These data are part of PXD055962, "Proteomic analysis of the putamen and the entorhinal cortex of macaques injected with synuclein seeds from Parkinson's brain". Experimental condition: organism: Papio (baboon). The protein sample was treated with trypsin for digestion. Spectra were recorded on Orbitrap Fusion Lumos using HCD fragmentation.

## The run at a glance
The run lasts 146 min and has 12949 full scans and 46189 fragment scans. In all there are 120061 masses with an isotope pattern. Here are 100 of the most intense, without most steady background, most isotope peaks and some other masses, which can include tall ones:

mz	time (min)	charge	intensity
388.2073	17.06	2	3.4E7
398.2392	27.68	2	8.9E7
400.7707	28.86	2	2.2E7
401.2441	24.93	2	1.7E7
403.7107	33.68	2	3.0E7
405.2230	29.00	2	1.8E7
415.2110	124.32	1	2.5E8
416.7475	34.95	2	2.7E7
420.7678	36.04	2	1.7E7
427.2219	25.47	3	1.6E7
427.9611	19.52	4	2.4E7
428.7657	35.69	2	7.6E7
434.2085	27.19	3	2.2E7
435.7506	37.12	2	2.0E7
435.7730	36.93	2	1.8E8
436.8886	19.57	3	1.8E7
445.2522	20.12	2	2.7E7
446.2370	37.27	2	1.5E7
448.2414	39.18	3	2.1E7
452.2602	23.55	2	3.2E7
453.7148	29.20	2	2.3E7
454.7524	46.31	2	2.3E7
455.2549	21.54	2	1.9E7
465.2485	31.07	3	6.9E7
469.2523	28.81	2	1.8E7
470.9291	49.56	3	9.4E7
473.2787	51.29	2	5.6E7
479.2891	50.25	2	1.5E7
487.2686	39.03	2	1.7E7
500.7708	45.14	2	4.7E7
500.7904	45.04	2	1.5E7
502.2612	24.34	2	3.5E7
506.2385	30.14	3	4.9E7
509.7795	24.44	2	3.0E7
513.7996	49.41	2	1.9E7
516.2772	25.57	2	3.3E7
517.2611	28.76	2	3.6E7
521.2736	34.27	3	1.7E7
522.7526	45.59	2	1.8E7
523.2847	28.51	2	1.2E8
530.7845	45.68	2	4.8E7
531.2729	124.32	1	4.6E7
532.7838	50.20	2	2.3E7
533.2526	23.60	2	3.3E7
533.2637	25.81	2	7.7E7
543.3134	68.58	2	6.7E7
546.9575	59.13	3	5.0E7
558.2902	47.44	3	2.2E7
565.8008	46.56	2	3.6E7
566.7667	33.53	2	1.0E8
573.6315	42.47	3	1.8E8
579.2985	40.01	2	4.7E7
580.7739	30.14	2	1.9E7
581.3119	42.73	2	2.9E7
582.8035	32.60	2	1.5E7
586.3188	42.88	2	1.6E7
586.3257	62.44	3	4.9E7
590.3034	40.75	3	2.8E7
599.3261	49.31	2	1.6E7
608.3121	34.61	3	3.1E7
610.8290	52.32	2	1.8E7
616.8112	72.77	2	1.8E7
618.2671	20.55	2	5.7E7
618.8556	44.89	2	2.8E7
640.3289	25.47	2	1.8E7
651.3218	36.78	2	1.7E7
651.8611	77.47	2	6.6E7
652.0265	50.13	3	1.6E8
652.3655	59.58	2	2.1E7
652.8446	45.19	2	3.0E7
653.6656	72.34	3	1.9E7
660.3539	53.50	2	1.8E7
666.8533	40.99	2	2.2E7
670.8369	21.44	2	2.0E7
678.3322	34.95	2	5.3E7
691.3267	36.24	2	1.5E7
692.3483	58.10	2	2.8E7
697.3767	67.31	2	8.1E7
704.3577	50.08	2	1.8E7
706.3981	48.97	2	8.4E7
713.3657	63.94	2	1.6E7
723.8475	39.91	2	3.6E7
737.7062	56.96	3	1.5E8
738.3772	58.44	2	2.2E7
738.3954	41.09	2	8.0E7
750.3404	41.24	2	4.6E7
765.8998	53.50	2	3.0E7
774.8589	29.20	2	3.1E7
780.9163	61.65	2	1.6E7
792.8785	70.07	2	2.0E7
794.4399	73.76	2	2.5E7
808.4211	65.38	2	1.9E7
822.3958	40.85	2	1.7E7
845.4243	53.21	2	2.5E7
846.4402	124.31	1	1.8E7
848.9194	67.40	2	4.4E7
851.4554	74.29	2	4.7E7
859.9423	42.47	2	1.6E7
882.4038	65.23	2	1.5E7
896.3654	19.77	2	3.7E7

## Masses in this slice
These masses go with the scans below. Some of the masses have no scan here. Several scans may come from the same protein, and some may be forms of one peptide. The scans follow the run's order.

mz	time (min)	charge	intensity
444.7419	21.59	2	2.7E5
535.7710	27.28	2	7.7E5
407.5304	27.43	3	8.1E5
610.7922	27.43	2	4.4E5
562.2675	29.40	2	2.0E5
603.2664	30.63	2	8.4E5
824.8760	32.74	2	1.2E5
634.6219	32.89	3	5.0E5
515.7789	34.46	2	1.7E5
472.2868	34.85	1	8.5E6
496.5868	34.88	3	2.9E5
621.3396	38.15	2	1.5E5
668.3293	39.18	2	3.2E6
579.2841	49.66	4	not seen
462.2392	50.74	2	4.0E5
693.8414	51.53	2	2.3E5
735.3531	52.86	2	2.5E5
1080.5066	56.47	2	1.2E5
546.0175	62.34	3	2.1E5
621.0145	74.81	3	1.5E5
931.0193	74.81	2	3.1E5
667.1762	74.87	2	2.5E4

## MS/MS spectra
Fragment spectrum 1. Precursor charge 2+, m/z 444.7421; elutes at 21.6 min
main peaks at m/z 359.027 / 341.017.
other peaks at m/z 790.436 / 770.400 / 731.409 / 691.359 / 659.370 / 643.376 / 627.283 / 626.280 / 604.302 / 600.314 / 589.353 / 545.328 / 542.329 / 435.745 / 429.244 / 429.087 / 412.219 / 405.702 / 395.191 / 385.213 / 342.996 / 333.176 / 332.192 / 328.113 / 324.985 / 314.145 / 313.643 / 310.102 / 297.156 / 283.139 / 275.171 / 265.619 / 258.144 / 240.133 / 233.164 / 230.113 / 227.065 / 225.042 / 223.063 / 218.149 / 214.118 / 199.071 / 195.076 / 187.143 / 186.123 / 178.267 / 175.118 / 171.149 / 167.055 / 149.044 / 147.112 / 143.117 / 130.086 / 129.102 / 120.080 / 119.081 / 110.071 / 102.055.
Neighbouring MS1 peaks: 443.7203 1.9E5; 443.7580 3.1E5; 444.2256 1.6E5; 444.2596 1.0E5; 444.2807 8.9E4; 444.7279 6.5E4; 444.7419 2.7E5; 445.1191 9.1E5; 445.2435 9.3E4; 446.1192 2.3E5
Shortlist:
1) TQNVLGEK [90%]
Protein: Small ribosomal subunit protein uS3 (RPS3, A0A096MMB0, Papio anubis)
Ions assigned:
  147.112 y1
  333.176 y3
  545.328 y5
  659.370 y6
  230.113 b2
  129.102 y1-H2O
  130.086 y1-NH3
  258.144 y2-H2O
  770.400 y7-NH3
  385.213 y7-H2O++
  102.055 Imm-E

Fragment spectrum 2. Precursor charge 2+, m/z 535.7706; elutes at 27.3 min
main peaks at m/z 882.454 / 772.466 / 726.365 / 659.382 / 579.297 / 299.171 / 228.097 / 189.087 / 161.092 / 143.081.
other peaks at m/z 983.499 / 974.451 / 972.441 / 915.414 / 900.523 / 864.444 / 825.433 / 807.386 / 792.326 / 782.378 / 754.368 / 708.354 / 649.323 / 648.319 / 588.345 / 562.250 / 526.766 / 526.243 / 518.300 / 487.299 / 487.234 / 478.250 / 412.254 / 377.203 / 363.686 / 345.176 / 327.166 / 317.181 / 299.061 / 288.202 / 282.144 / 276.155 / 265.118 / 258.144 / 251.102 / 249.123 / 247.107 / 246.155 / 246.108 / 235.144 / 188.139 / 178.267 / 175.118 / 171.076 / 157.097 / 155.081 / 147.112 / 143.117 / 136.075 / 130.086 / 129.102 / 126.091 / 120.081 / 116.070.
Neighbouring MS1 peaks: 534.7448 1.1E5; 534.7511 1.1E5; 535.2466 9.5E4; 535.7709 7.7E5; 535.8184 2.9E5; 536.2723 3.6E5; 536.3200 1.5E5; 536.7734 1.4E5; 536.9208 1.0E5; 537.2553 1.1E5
Shortlist:
1) STGVFTTTEK [99%]
Protein: Glyceraldehyde-3-phosphate dehydrogenase (A0A096NGN6, Papio anubis)
Ions assigned:
  147.112 y1
  276.155 y2
  377.203 y3
  478.250 y4
  579.297 y5
  726.365 y6
  363.686 y6++
  825.433 y7
  882.454 y8
  983.499 y9
  189.087 b2
  246.108 b3
  345.176 b4
  129.102 y1-H2O
  130.086 y1-NH3
  258.144 y2-H2O
  708.354 y6-H2O
  864.444 y8-H2O
  171.076 b2-H2O
  228.097 b3-H2O
  327.166 b4-H2O
  161.092 a2
  317.181 a4
  526.766 parent-H2O++
  157.097 int GV
  249.123 int FT
  120.081 Imm-F

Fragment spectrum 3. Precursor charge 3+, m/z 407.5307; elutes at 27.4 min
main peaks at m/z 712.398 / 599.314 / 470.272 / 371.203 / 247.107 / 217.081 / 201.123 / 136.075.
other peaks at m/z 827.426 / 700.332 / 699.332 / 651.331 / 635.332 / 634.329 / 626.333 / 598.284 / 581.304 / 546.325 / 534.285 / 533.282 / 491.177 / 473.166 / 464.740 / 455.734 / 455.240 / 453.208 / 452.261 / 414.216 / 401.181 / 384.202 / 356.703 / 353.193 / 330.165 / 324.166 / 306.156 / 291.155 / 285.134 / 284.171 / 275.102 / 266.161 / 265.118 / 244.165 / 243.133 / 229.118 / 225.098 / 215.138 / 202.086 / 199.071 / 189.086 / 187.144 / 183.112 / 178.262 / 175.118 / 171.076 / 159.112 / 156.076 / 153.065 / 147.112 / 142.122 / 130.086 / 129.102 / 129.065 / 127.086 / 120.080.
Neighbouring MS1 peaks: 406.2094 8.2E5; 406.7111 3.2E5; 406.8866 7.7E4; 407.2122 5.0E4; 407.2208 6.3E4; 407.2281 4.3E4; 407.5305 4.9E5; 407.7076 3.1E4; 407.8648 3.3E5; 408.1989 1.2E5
Shortlist:
1) EYTDLEVSHK [99%]
Protein: Reticulon (RTN4, A0A096N0R3, Papio anubis)
Ions assigned:
  147.112 y1
  284.171 y2
  371.203 y3
  470.272 y4
  599.314 y5
  712.398 y6
  356.703 y6++
  827.426 y7
  414.216 y7++
  464.740 y8++
  129.102 y1-H2O
  130.086 y1-NH3
  266.161 y2-H2O
  353.193 y3-H2O
  452.261 y4-H2O
  581.304 y5-H2O
  291.155 y5-H2O++
  455.734 y8-H2O++
  275.102 b2-H2O
  491.177 b4-H2O
  265.118 a2
  189.086 int TD-CO
  199.071 int TD-H2O
  201.123 int DL-CO
  215.138 int LE-CO
  217.081 int TD
  225.098 int SH
  229.118 int DL
  243.133 int LE
  306.156 int VSH-H2O
  324.166 int VSH
  330.165 int TDL
  453.208 int EVSH
  136.075 Imm-Y

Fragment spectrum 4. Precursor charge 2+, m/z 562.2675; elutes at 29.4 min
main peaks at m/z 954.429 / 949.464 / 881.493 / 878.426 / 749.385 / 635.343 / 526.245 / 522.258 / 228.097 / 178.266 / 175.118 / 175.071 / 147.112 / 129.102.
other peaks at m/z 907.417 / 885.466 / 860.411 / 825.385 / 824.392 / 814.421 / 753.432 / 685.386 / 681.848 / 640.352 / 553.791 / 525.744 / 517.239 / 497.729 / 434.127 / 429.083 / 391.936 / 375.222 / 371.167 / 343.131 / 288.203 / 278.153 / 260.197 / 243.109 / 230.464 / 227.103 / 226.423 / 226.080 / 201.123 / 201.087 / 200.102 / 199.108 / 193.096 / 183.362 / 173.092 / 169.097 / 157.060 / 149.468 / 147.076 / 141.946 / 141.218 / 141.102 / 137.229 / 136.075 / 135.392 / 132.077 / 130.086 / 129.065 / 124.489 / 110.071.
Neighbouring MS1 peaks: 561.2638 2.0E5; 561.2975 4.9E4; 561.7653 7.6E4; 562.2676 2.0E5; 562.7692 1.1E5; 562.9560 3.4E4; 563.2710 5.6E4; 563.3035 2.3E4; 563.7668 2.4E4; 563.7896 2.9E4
Shortlist:
1) SSAENIM(ox)DLK [99%]
Protein: Reticulon (RTN4, A0A096N0R3, Papio anubis)
Ions assigned:
  147.112 y1
  260.197 y2
  375.222 y3
  522.258 y4
  635.343 y5
  749.385 y6
  878.426 y7
  949.464 y8
  175.071 b2
  129.102 y1-H2O
  130.086 y1-NH3
  685.386 y6-CH4SO
  860.411 y7-H2O
  885.466 y8-CH4SO
  157.060 b2-H2O
  228.097 b3-H2O
  147.076 a2

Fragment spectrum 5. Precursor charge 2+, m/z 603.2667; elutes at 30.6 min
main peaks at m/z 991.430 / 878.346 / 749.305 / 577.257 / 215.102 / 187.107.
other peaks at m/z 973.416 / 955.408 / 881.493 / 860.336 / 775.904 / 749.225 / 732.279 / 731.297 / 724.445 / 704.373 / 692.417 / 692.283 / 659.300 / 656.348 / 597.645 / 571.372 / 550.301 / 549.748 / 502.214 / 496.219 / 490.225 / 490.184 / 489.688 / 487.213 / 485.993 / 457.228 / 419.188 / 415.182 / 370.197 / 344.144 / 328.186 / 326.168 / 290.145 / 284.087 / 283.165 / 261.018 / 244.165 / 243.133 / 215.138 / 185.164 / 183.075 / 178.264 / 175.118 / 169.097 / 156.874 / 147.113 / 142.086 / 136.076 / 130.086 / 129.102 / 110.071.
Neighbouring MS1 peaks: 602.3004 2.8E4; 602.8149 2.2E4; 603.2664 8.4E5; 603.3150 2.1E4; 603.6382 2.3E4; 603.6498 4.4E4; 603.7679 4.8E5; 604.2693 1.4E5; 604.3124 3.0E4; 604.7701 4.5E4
Shortlist:
1) DVLEGDSAEDR [99%]
Protein: Brevican core protein (BCAN, A0A096NDK6, Papio anubis)
Ions assigned:
  175.118 y1
  290.145 y2
  419.188 y3
  490.225 y4
  577.257 y5
  692.283 y6
  749.305 y7
  878.346 y8
  991.430 y9
  496.219 y9++
  215.102 b2
  328.186 b3
  457.228 b4
  731.297 y7-H2O
  732.279 y7-NH3
  860.336 y8-H2O
  973.416 y9-H2O
  487.213 y9-H2O++
  187.107 a2
  215.138 int LE-CO
  243.133 int LE
  415.182 int LEGD

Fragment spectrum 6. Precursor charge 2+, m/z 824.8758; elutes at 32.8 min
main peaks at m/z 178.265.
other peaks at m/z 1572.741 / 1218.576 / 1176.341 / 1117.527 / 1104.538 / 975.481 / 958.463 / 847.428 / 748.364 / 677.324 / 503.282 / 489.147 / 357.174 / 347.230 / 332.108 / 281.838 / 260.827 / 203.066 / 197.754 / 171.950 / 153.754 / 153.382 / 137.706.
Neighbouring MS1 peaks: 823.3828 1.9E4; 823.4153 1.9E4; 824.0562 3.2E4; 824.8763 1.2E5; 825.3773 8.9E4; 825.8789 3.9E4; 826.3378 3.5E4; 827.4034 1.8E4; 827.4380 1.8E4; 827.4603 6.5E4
Shortlist:
1) SDEVNEQVAC(pam)QEVK [90%]
Protein: A-kinase anchoring protein 12 (AKAP12, A0A2I3LMR5, Papio anubis)
Ions assigned:
  503.282 y4
  677.324 y5
  748.364 y6
  847.428 y7
  975.481 y8
  1104.538 y9
  1218.576 y10
  203.066 b2
  332.108 b3
  958.463 y8-NH3
  357.174 int EQV

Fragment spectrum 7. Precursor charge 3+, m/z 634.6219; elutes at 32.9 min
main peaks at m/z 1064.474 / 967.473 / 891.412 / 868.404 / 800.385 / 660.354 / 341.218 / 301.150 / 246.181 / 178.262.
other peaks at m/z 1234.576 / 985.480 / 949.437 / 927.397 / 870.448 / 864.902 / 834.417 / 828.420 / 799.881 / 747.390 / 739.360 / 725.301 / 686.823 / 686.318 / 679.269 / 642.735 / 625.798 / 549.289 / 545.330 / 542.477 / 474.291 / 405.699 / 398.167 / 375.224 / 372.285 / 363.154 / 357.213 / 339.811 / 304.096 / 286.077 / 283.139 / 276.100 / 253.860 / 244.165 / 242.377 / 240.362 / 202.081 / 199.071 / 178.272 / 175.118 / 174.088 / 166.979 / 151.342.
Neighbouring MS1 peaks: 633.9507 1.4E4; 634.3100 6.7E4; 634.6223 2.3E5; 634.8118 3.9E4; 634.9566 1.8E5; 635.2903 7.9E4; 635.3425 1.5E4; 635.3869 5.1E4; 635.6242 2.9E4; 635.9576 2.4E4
Shortlist:
1) C(cam)E(me)VQHGIDDSSDAVEVK [90%]
Protein: Brevican core protein (BCAN, A0A096NDK6, Papio anubis)
Ions assigned:
  246.181 y2
  375.224 y3
  474.291 y4
  545.330 y5
  660.354 y6
  747.390 y7
  834.417 y8
  949.437 y9
  1064.474 y10
  1234.576 y12
  686.318 y13++
  799.881 y15++
  304.096 b2
  725.301 b6
  363.154 b6++
  679.269 b12++
  357.213 y3-H2O
  276.100 a2
  686.823 y13++ 13C
  800.385 y15++ 13C

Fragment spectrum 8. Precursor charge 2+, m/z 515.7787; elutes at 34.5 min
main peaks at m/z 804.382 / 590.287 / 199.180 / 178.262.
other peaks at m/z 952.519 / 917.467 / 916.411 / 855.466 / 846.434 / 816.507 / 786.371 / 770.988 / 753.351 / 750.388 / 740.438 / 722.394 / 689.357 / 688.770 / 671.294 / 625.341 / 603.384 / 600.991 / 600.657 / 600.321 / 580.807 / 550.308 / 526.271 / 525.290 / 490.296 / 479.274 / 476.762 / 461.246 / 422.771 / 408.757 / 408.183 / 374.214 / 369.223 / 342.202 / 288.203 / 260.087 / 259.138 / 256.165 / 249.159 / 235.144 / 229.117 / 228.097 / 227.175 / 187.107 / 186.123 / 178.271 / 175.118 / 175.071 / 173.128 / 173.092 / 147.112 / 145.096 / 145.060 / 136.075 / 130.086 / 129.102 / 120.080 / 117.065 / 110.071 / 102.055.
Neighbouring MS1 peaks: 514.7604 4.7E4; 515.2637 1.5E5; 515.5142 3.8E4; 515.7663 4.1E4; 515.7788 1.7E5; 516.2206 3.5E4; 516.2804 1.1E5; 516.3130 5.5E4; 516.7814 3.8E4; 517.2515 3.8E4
Shortlist:
1) LLDVESAQR [99%]
Protein: Phosphatase and actin regulator (PHACTR1, A0A8I5NBK4, Papio anubis)
Ions assigned:
  175.118 y1
  374.214 y3
  461.246 y4
  590.287 y5
  689.357 y6
  804.382 y7
  917.467 y8
  227.175 b2
  342.202 b3
  786.371 y7-H2O
  199.180 a2
  229.117 int LD
  102.055 Imm-E

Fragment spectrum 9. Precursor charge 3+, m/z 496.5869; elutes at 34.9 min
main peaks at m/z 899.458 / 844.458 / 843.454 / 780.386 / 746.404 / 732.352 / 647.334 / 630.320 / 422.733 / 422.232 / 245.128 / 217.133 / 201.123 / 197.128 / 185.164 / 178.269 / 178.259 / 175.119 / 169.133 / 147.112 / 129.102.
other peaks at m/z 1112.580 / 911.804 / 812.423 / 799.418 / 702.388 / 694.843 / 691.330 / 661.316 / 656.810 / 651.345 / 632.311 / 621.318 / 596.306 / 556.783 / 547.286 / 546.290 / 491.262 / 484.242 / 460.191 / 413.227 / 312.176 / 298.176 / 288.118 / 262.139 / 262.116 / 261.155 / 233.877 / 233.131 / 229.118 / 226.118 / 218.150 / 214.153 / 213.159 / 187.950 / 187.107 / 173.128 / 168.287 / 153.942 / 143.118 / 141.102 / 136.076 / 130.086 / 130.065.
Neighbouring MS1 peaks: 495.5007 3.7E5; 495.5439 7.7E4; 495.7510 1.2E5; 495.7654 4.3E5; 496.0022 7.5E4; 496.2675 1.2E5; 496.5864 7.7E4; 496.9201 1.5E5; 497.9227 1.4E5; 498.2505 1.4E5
Shortlist:
1) VEFNVSHTQALDK [99%]
Protein: NIF3-like protein 1 (NIF3L1, A0A096N0A0, Papio anubis)
Ions assigned:
  147.112 y1
  262.139 y2
  812.423 y7
  899.458 y8
  556.783 y10++
  630.320 y11++
  694.843 y12++
  229.118 b2
  129.102 y1-H2O
  130.086 y1-NH3
  621.318 y11-H2O++
  201.123 a2
Probable co-eluting peptide: FPVTDAVNK, charge 2, m/z 495.77; its peaks: b2 245.128, y2 261.155, y5 546.290, y6 647.334, y7 746.404, y8 843.454

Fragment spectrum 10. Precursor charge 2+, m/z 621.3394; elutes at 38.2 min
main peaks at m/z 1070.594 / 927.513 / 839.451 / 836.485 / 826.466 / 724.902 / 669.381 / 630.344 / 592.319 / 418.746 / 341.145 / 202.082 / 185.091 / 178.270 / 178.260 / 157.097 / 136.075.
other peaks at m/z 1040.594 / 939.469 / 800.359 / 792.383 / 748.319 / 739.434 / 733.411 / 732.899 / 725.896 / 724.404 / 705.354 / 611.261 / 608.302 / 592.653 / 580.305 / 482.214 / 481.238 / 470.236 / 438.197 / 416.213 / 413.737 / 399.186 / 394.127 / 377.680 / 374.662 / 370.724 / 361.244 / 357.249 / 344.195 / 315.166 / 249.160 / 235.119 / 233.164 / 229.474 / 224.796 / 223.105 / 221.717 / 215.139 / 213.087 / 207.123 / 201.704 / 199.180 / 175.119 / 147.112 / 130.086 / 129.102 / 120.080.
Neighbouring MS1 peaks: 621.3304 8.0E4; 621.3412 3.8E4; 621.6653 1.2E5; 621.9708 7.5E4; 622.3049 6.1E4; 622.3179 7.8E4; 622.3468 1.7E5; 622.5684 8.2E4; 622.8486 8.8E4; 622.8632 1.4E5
Shortlist:
1) SNITPVPEVASK [90%]
Protein: Neurabin-1 (PPP1R9A, A0A2I3M2B9, Papio anubis)
Ions assigned:
  147.112 y1
  630.344 y6
  826.466 y8
  413.737 y8++
  927.513 y9
  1040.594 y10
  202.082 b2
  315.166 b3
  416.213 b4
  129.102 y1-H2O
  130.086 y1-NH3
  399.186 b4-NH3
Probable co-eluting peptide: SPPDQPAVPHPPPSTPIK, charge 3, m/z 621.33; its peaks: b2 185.091, y3 357.249, y7 739.434, b8 792.383, y8 836.485, y10 1070.594

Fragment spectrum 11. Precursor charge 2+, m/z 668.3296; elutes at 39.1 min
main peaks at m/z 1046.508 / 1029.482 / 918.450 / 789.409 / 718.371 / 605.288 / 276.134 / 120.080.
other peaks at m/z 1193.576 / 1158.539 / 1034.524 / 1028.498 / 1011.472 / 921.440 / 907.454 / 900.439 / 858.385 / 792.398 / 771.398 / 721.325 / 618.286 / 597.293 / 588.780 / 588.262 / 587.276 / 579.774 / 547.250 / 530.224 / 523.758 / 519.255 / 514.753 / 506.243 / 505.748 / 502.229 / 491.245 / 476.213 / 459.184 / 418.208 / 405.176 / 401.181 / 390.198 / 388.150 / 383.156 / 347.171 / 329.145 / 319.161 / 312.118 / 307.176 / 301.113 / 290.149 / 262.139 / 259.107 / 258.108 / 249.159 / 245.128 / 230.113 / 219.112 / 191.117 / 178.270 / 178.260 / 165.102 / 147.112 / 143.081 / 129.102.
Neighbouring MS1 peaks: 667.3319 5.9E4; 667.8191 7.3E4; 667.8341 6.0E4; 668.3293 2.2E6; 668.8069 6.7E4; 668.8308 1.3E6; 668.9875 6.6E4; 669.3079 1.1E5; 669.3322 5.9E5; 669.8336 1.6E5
Shortlist:
1) AAFQEALNTAGDK [99%]
Protein: Thioredoxin (TXN, A0A2I3M4A4, Papio anubis)
Ions assigned:
  147.112 y1
  262.139 y2
  319.161 y3
  390.198 y4
  491.245 y5
  605.288 y6
  718.371 y7
  789.409 y8
  918.450 y9
  1046.508 y10
  523.758 y10++
  1193.576 y11
  597.293 y11++
  143.081 b2
  290.149 b3
  418.208 b4
  547.250 b5
  618.286 b6
  129.102 y1-H2O
  587.276 y6-H2O
  588.262 y6-NH3
  771.398 y8-H2O
  900.439 y9-H2O
  1028.498 y10-H2O
  1029.482 y10-NH3
  514.753 y10-H2O++
  588.780 y11-NH3++
  401.181 b4-NH3
  530.224 b5-NH3
  519.255 a5
  191.117 int AF-CO
  219.112 int AF
  230.113 int TAG
  258.108 int QE
  276.134 int FQ
  329.145 int QEA
  347.171 int AFQ
  405.176 int FQE
  476.213 int AFQE
  120.080 Imm-F

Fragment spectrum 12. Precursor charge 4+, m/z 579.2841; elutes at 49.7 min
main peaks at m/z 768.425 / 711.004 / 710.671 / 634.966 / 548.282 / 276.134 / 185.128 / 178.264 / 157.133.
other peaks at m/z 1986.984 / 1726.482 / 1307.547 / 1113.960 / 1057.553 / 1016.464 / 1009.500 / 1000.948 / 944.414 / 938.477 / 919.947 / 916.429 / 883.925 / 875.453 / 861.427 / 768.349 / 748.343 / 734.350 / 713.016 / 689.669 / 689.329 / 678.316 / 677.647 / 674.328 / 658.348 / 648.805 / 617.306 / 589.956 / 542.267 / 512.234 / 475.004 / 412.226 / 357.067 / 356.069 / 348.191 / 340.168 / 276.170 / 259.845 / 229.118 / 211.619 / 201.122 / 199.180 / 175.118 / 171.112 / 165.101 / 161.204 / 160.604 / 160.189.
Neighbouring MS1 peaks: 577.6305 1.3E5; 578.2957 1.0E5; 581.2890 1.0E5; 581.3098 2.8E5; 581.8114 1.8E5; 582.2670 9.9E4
Shortlist:
1) IAVEAPM(ox)REEYADFKPFER [90%]
Protein: Reticulon (RTN4, A0A096N0R3, Papio anubis)
Ions assigned:
  175.118 y1
  548.282 y4
  412.226 y6++
  938.477 y7
  1009.500 y8
  677.647 y16+++
  710.671 y17+++
  734.350 y18+++
  185.128 b2
  883.925 b15++
  157.133 a2
  711.004 y17+++ 13C

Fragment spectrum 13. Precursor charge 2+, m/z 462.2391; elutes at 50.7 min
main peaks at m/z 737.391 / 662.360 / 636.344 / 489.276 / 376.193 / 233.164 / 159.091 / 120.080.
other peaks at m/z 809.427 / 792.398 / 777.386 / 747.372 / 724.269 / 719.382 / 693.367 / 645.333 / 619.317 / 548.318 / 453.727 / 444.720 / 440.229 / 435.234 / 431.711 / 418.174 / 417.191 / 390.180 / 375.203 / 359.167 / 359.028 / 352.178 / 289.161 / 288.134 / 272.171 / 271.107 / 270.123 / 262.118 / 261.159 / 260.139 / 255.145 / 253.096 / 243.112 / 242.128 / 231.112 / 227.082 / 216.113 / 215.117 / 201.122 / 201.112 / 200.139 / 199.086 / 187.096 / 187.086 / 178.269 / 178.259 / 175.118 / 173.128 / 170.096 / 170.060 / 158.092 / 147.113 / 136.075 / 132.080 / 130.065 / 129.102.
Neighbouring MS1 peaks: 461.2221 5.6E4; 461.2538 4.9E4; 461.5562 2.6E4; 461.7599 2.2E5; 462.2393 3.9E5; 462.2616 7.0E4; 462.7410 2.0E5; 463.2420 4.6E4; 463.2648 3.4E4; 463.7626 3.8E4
Shortlist:
1) WTFLSGGR [99%]
Protein: Brevican core protein (BCAN, A0A096NDK6, Papio anubis)
Ions assigned:
  175.118 y1
  289.161 y3
  376.193 y4
  489.276 y5
  636.344 y6
  737.391 y7
  288.134 b2
  158.092 y1-NH3
  359.167 y4-NH3
  619.317 y6-NH3
  719.382 y7-H2O
  270.123 b2-H2O
  417.191 b3-H2O
  260.139 a2
  453.727 parent-NH3++
  173.128 int LS-CO
  201.122 int LS
  120.080 Imm-F
  159.091 Imm-W
Probable co-eluting peptide: IFNLYPR, charge 2, m/z 461.76; its peaks: b2 261.159, y2 272.171, b3 375.203, y3 435.234, y4 548.318, y5 662.360, y6 809.427

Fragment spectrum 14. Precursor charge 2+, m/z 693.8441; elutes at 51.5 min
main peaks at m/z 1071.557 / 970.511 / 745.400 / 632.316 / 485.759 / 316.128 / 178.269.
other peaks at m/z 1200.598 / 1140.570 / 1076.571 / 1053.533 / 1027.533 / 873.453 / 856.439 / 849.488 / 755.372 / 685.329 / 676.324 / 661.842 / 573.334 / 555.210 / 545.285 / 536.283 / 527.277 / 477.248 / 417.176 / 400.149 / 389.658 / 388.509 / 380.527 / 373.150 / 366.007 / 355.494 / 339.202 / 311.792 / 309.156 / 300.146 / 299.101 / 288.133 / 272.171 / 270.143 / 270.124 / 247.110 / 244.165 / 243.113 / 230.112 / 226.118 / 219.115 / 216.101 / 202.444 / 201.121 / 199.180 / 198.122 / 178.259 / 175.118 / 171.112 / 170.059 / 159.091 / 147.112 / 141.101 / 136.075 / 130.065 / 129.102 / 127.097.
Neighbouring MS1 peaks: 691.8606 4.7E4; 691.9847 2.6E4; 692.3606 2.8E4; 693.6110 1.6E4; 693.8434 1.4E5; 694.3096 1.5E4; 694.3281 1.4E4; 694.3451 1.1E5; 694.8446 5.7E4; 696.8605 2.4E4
Shortlist:
1) WETPQISC(pam)VPR [75%]
2) other [25%]
Protein: Brevican core protein (BCAN, A0A096NDK6, Papio anubis), if the peptide is right
Ions assigned:
  175.118 y1
  272.171 y2
  545.285 y4
  632.316 y5
  745.400 y6
  873.453 y7
  970.511 y8
  485.759 y8++
  1071.557 y9
  536.283 y9++
  1200.598 y10
  316.128 b2
  417.176 b3
  755.372 b6
  856.439 y7-NH3
  477.248 y8-NH3++
  527.277 y9-H2O++
  288.133 a2
  685.329 parent-NH3++
  198.122 int PQ-CO
  201.121 int IS
  226.118 int PQ
  339.202 int PQI
  159.091 Imm-W

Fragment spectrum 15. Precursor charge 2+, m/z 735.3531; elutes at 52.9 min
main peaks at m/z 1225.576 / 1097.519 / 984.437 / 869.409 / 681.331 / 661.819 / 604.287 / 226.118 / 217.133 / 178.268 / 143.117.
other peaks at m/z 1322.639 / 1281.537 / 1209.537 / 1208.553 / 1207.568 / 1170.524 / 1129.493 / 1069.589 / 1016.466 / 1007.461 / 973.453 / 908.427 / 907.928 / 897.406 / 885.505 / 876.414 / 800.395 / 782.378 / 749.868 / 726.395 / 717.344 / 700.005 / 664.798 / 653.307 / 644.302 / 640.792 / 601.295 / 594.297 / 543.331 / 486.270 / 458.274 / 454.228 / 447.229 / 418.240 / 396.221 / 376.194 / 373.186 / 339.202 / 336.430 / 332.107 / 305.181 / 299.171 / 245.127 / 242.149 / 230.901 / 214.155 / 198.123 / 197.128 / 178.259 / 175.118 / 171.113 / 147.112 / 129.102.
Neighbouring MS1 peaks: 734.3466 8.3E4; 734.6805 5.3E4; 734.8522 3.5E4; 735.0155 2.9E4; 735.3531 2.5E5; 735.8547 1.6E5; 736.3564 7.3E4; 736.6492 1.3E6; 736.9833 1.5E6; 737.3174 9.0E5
Shortlist:
1) FPQLC(cam)KFC(cam)DVR [99%]
Protein: Serine/threonine-protein kinase receptor (TGFBR2, A0A2I3N0A2, Papio anubis)
Ions assigned:
  175.118 y1
  984.437 y7
  1097.519 y8
  1225.576 y9
  1322.639 y10
  661.819 y10++
  245.127 b2
  373.186 b3
  486.270 b4
  1207.568 y9-H2O
  1208.553 y9-NH3
  604.287 y9-H2O++
  653.307 y10-NH3++
  217.133 a2
  458.274 a4
  198.123 int PQ-CO
  214.155 int QL-CO
  226.118 int PQ
  242.149 int QL
  339.202 int PQL

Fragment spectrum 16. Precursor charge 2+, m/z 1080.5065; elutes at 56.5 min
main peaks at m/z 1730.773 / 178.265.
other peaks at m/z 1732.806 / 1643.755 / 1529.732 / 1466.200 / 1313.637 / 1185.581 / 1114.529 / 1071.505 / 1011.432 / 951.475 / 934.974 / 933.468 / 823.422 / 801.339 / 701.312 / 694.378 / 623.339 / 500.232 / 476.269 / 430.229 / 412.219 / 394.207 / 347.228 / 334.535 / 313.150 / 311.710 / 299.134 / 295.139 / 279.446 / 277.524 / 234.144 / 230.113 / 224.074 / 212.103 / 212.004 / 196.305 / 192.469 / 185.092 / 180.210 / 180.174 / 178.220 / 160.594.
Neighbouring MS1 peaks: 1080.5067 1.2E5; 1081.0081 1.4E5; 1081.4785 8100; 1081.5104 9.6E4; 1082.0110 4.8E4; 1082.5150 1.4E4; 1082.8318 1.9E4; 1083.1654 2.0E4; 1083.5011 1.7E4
Shortlist:
1) QTTVSN(deam)SQQAYQEAFEISK [50%]
2) QTTVSNSQ(deam)QAYQEAFEISK [45%]
These differ only in where the modification sits.
Protein: Tyrosine 3-monooxygenase/tryptophan 5-monooxygenase activation protein beta (YWHAB, A0A096NX85, Papio anubis)
Ions assigned, taking the likeliest candidate:
  234.144 y2
  347.228 y3
  476.269 y4
  623.339 y5
  694.378 y6
  823.422 y7
  951.475 y8
  1114.529 y9
  1185.581 y10
  1313.637 y11
  1643.755 y14
  1730.773 y15
  230.113 b2
  430.229 b4
  933.468 y8-H2O
  212.103 b2-H2O
  313.150 b3-H2O
  412.219 b4-H2O
  500.232 b5-NH3
  701.312 b7-H2O
  1071.505 parent-H2O++

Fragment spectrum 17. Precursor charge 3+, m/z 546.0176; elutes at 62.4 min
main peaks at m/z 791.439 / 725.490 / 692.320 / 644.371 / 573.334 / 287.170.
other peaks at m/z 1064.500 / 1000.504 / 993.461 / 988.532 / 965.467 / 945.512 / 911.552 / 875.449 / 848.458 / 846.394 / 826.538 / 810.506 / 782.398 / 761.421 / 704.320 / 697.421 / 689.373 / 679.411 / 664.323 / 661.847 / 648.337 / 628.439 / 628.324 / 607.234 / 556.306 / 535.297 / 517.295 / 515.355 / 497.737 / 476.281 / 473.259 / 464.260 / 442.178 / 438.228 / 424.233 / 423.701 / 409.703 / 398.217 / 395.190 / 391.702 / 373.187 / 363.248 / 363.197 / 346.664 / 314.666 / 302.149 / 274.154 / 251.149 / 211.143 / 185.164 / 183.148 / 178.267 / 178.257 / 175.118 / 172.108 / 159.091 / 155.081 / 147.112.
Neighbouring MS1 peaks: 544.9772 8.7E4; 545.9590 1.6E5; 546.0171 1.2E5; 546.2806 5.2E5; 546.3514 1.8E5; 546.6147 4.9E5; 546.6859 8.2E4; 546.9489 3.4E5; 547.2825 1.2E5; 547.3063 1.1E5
Shortlist:
1) LAKPLSSLTPLIIAAK [90%]
Protein: Serine/threonine-protein kinase PAK 3 (PAK3, A0A2I3LTI6, Papio anubis)
Ions assigned:
  147.112 y1
  515.355 y5
  628.439 y6
  725.490 y7
  363.248 y7++
  826.538 y8
  697.421 b7
  810.506 b8
  911.552 b9
  679.411 b7-H2O

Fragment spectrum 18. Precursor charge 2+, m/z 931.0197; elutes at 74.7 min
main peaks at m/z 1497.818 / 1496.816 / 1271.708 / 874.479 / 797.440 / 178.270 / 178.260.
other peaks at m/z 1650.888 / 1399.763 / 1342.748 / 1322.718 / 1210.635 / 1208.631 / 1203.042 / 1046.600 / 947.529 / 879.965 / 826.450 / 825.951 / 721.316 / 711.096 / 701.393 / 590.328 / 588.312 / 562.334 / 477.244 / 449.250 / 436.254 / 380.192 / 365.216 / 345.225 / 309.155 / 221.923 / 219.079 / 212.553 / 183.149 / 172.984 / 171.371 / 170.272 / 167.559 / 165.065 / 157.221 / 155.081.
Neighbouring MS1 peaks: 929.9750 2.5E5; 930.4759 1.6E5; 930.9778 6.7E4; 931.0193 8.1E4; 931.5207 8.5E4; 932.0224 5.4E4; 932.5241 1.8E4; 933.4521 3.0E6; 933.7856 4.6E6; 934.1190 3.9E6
Shortlist:
1) LPGPPGAPGAVFVLGGEGLR [99%]
Protein: Chronophin (PDXP, A0A096NJX4, Papio anubis)
Ions assigned:
  345.225 y3
  588.312 y6
  701.393 y7
  947.529 y9
  1046.600 y10
  1271.708 y13
  1342.748 y14
  1399.763 y15
  1496.816 y16
  797.440 y17++
  1650.888 y18
  825.951 y18++
  874.479 y19++
  365.216 b4
  590.328 b7
  183.149 a2
  562.334 a7
  155.081 int PG
  309.155 int GPPG
  380.192 int PGAPG
  477.244 int PGPPGA
  826.450 y18++ 13C
  1497.818 y16 13C

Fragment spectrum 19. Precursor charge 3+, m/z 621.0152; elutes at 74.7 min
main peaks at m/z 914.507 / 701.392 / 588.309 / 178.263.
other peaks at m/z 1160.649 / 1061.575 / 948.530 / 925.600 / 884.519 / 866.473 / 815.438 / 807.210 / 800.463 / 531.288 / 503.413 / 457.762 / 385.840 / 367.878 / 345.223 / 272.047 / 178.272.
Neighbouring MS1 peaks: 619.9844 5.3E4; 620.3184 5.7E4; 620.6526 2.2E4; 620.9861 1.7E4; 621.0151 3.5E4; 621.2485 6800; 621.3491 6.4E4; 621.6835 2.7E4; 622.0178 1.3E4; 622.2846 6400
Same neutral mass as scan 18, in a different charge state and at about the same time. Shared peaks include that scan's y3, y6 and y7.
Shortlist:
1) LPGPPGAPGAVFVLGGEGLR [90%]
Protein: Chronophin (PDXP, A0A096NJX4, Papio anubis)
Ions assigned:
  345.223 y3
  531.288 y5
  588.309 y6
  701.392 y7
  800.463 y8
  815.438 b10
  914.507 b11
  1061.575 b12
  1160.649 b13

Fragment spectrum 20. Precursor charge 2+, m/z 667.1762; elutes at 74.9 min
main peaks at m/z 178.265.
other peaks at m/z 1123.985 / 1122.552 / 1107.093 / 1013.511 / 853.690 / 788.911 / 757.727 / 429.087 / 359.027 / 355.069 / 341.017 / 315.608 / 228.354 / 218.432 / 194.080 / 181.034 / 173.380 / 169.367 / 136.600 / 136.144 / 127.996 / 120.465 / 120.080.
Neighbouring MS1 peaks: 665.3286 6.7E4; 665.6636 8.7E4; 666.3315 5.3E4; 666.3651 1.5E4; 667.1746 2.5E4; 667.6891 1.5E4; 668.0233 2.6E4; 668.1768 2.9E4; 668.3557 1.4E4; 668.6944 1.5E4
Shortlist: unassigned

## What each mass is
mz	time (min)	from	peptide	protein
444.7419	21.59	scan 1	TQNVLGEK	RPS3
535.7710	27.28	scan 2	STGVFTTTEK	Glyceraldehyde-3-phosphate dehydrogenase (A0A096NGN6)
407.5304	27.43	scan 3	EYTDLEVSHK	RTN4
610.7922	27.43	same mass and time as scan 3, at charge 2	EYTDLEVSHK	RTN4
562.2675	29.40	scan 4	SSAENIM(ox)DLK	RTN4
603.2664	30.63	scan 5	DVLEGDSAEDR	BCAN
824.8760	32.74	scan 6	SDEVNEQVAC(pam)QEVK	AKAP12
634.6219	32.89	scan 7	C(cam)E(me)VQHGIDDSSDAVEVK	BCAN
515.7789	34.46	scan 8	LLDVESAQR	PHACTR1
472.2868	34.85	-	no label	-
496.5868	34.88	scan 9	VEFNVSHTQALDK	NIF3L1
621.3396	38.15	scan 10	SNITPVPEVASK	PPP1R9A
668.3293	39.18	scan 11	AAFQEALNTAGDK	TXN
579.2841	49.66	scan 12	IAVEAPM(ox)REEYADFKPFER	RTN4
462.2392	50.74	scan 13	WTFLSGGR	BCAN
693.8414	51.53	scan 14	WETPQISC(pam)VPR (uncertain)	BCAN, if the peptide is right
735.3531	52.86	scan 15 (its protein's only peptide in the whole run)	FPQLC(cam)KFC(cam)DVR	TGFBR2 (rests on one peptide)
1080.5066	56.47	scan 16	QTTVSN(deam)SQQAYQEAFEISK (site uncertain)	YWHAB
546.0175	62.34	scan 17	LAKPLSSLTPLIIAAK	PAK3
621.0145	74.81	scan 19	LPGPPGAPGAVFVLGGEGLR	PDXP
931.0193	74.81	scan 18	LPGPPGAPGAVFVLGGEGLR	PDXP
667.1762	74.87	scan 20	no label	-

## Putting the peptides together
- Scans 3, 4 and 12: 3 peptides of Reticulon (RTN4, A0A096N0R3, Papio anubis). These scans cover residues 203-212, 376-394 and 890-899 of its 1194 residues.
- Scans 5, 7 and 13: 3 peptides of Brevican core protein (BCAN, A0A096NDK6, Papio anubis). These scans cover residues 68-78, 124-131 and 182-198 of its 962 residues. Scan 14 may belong here too.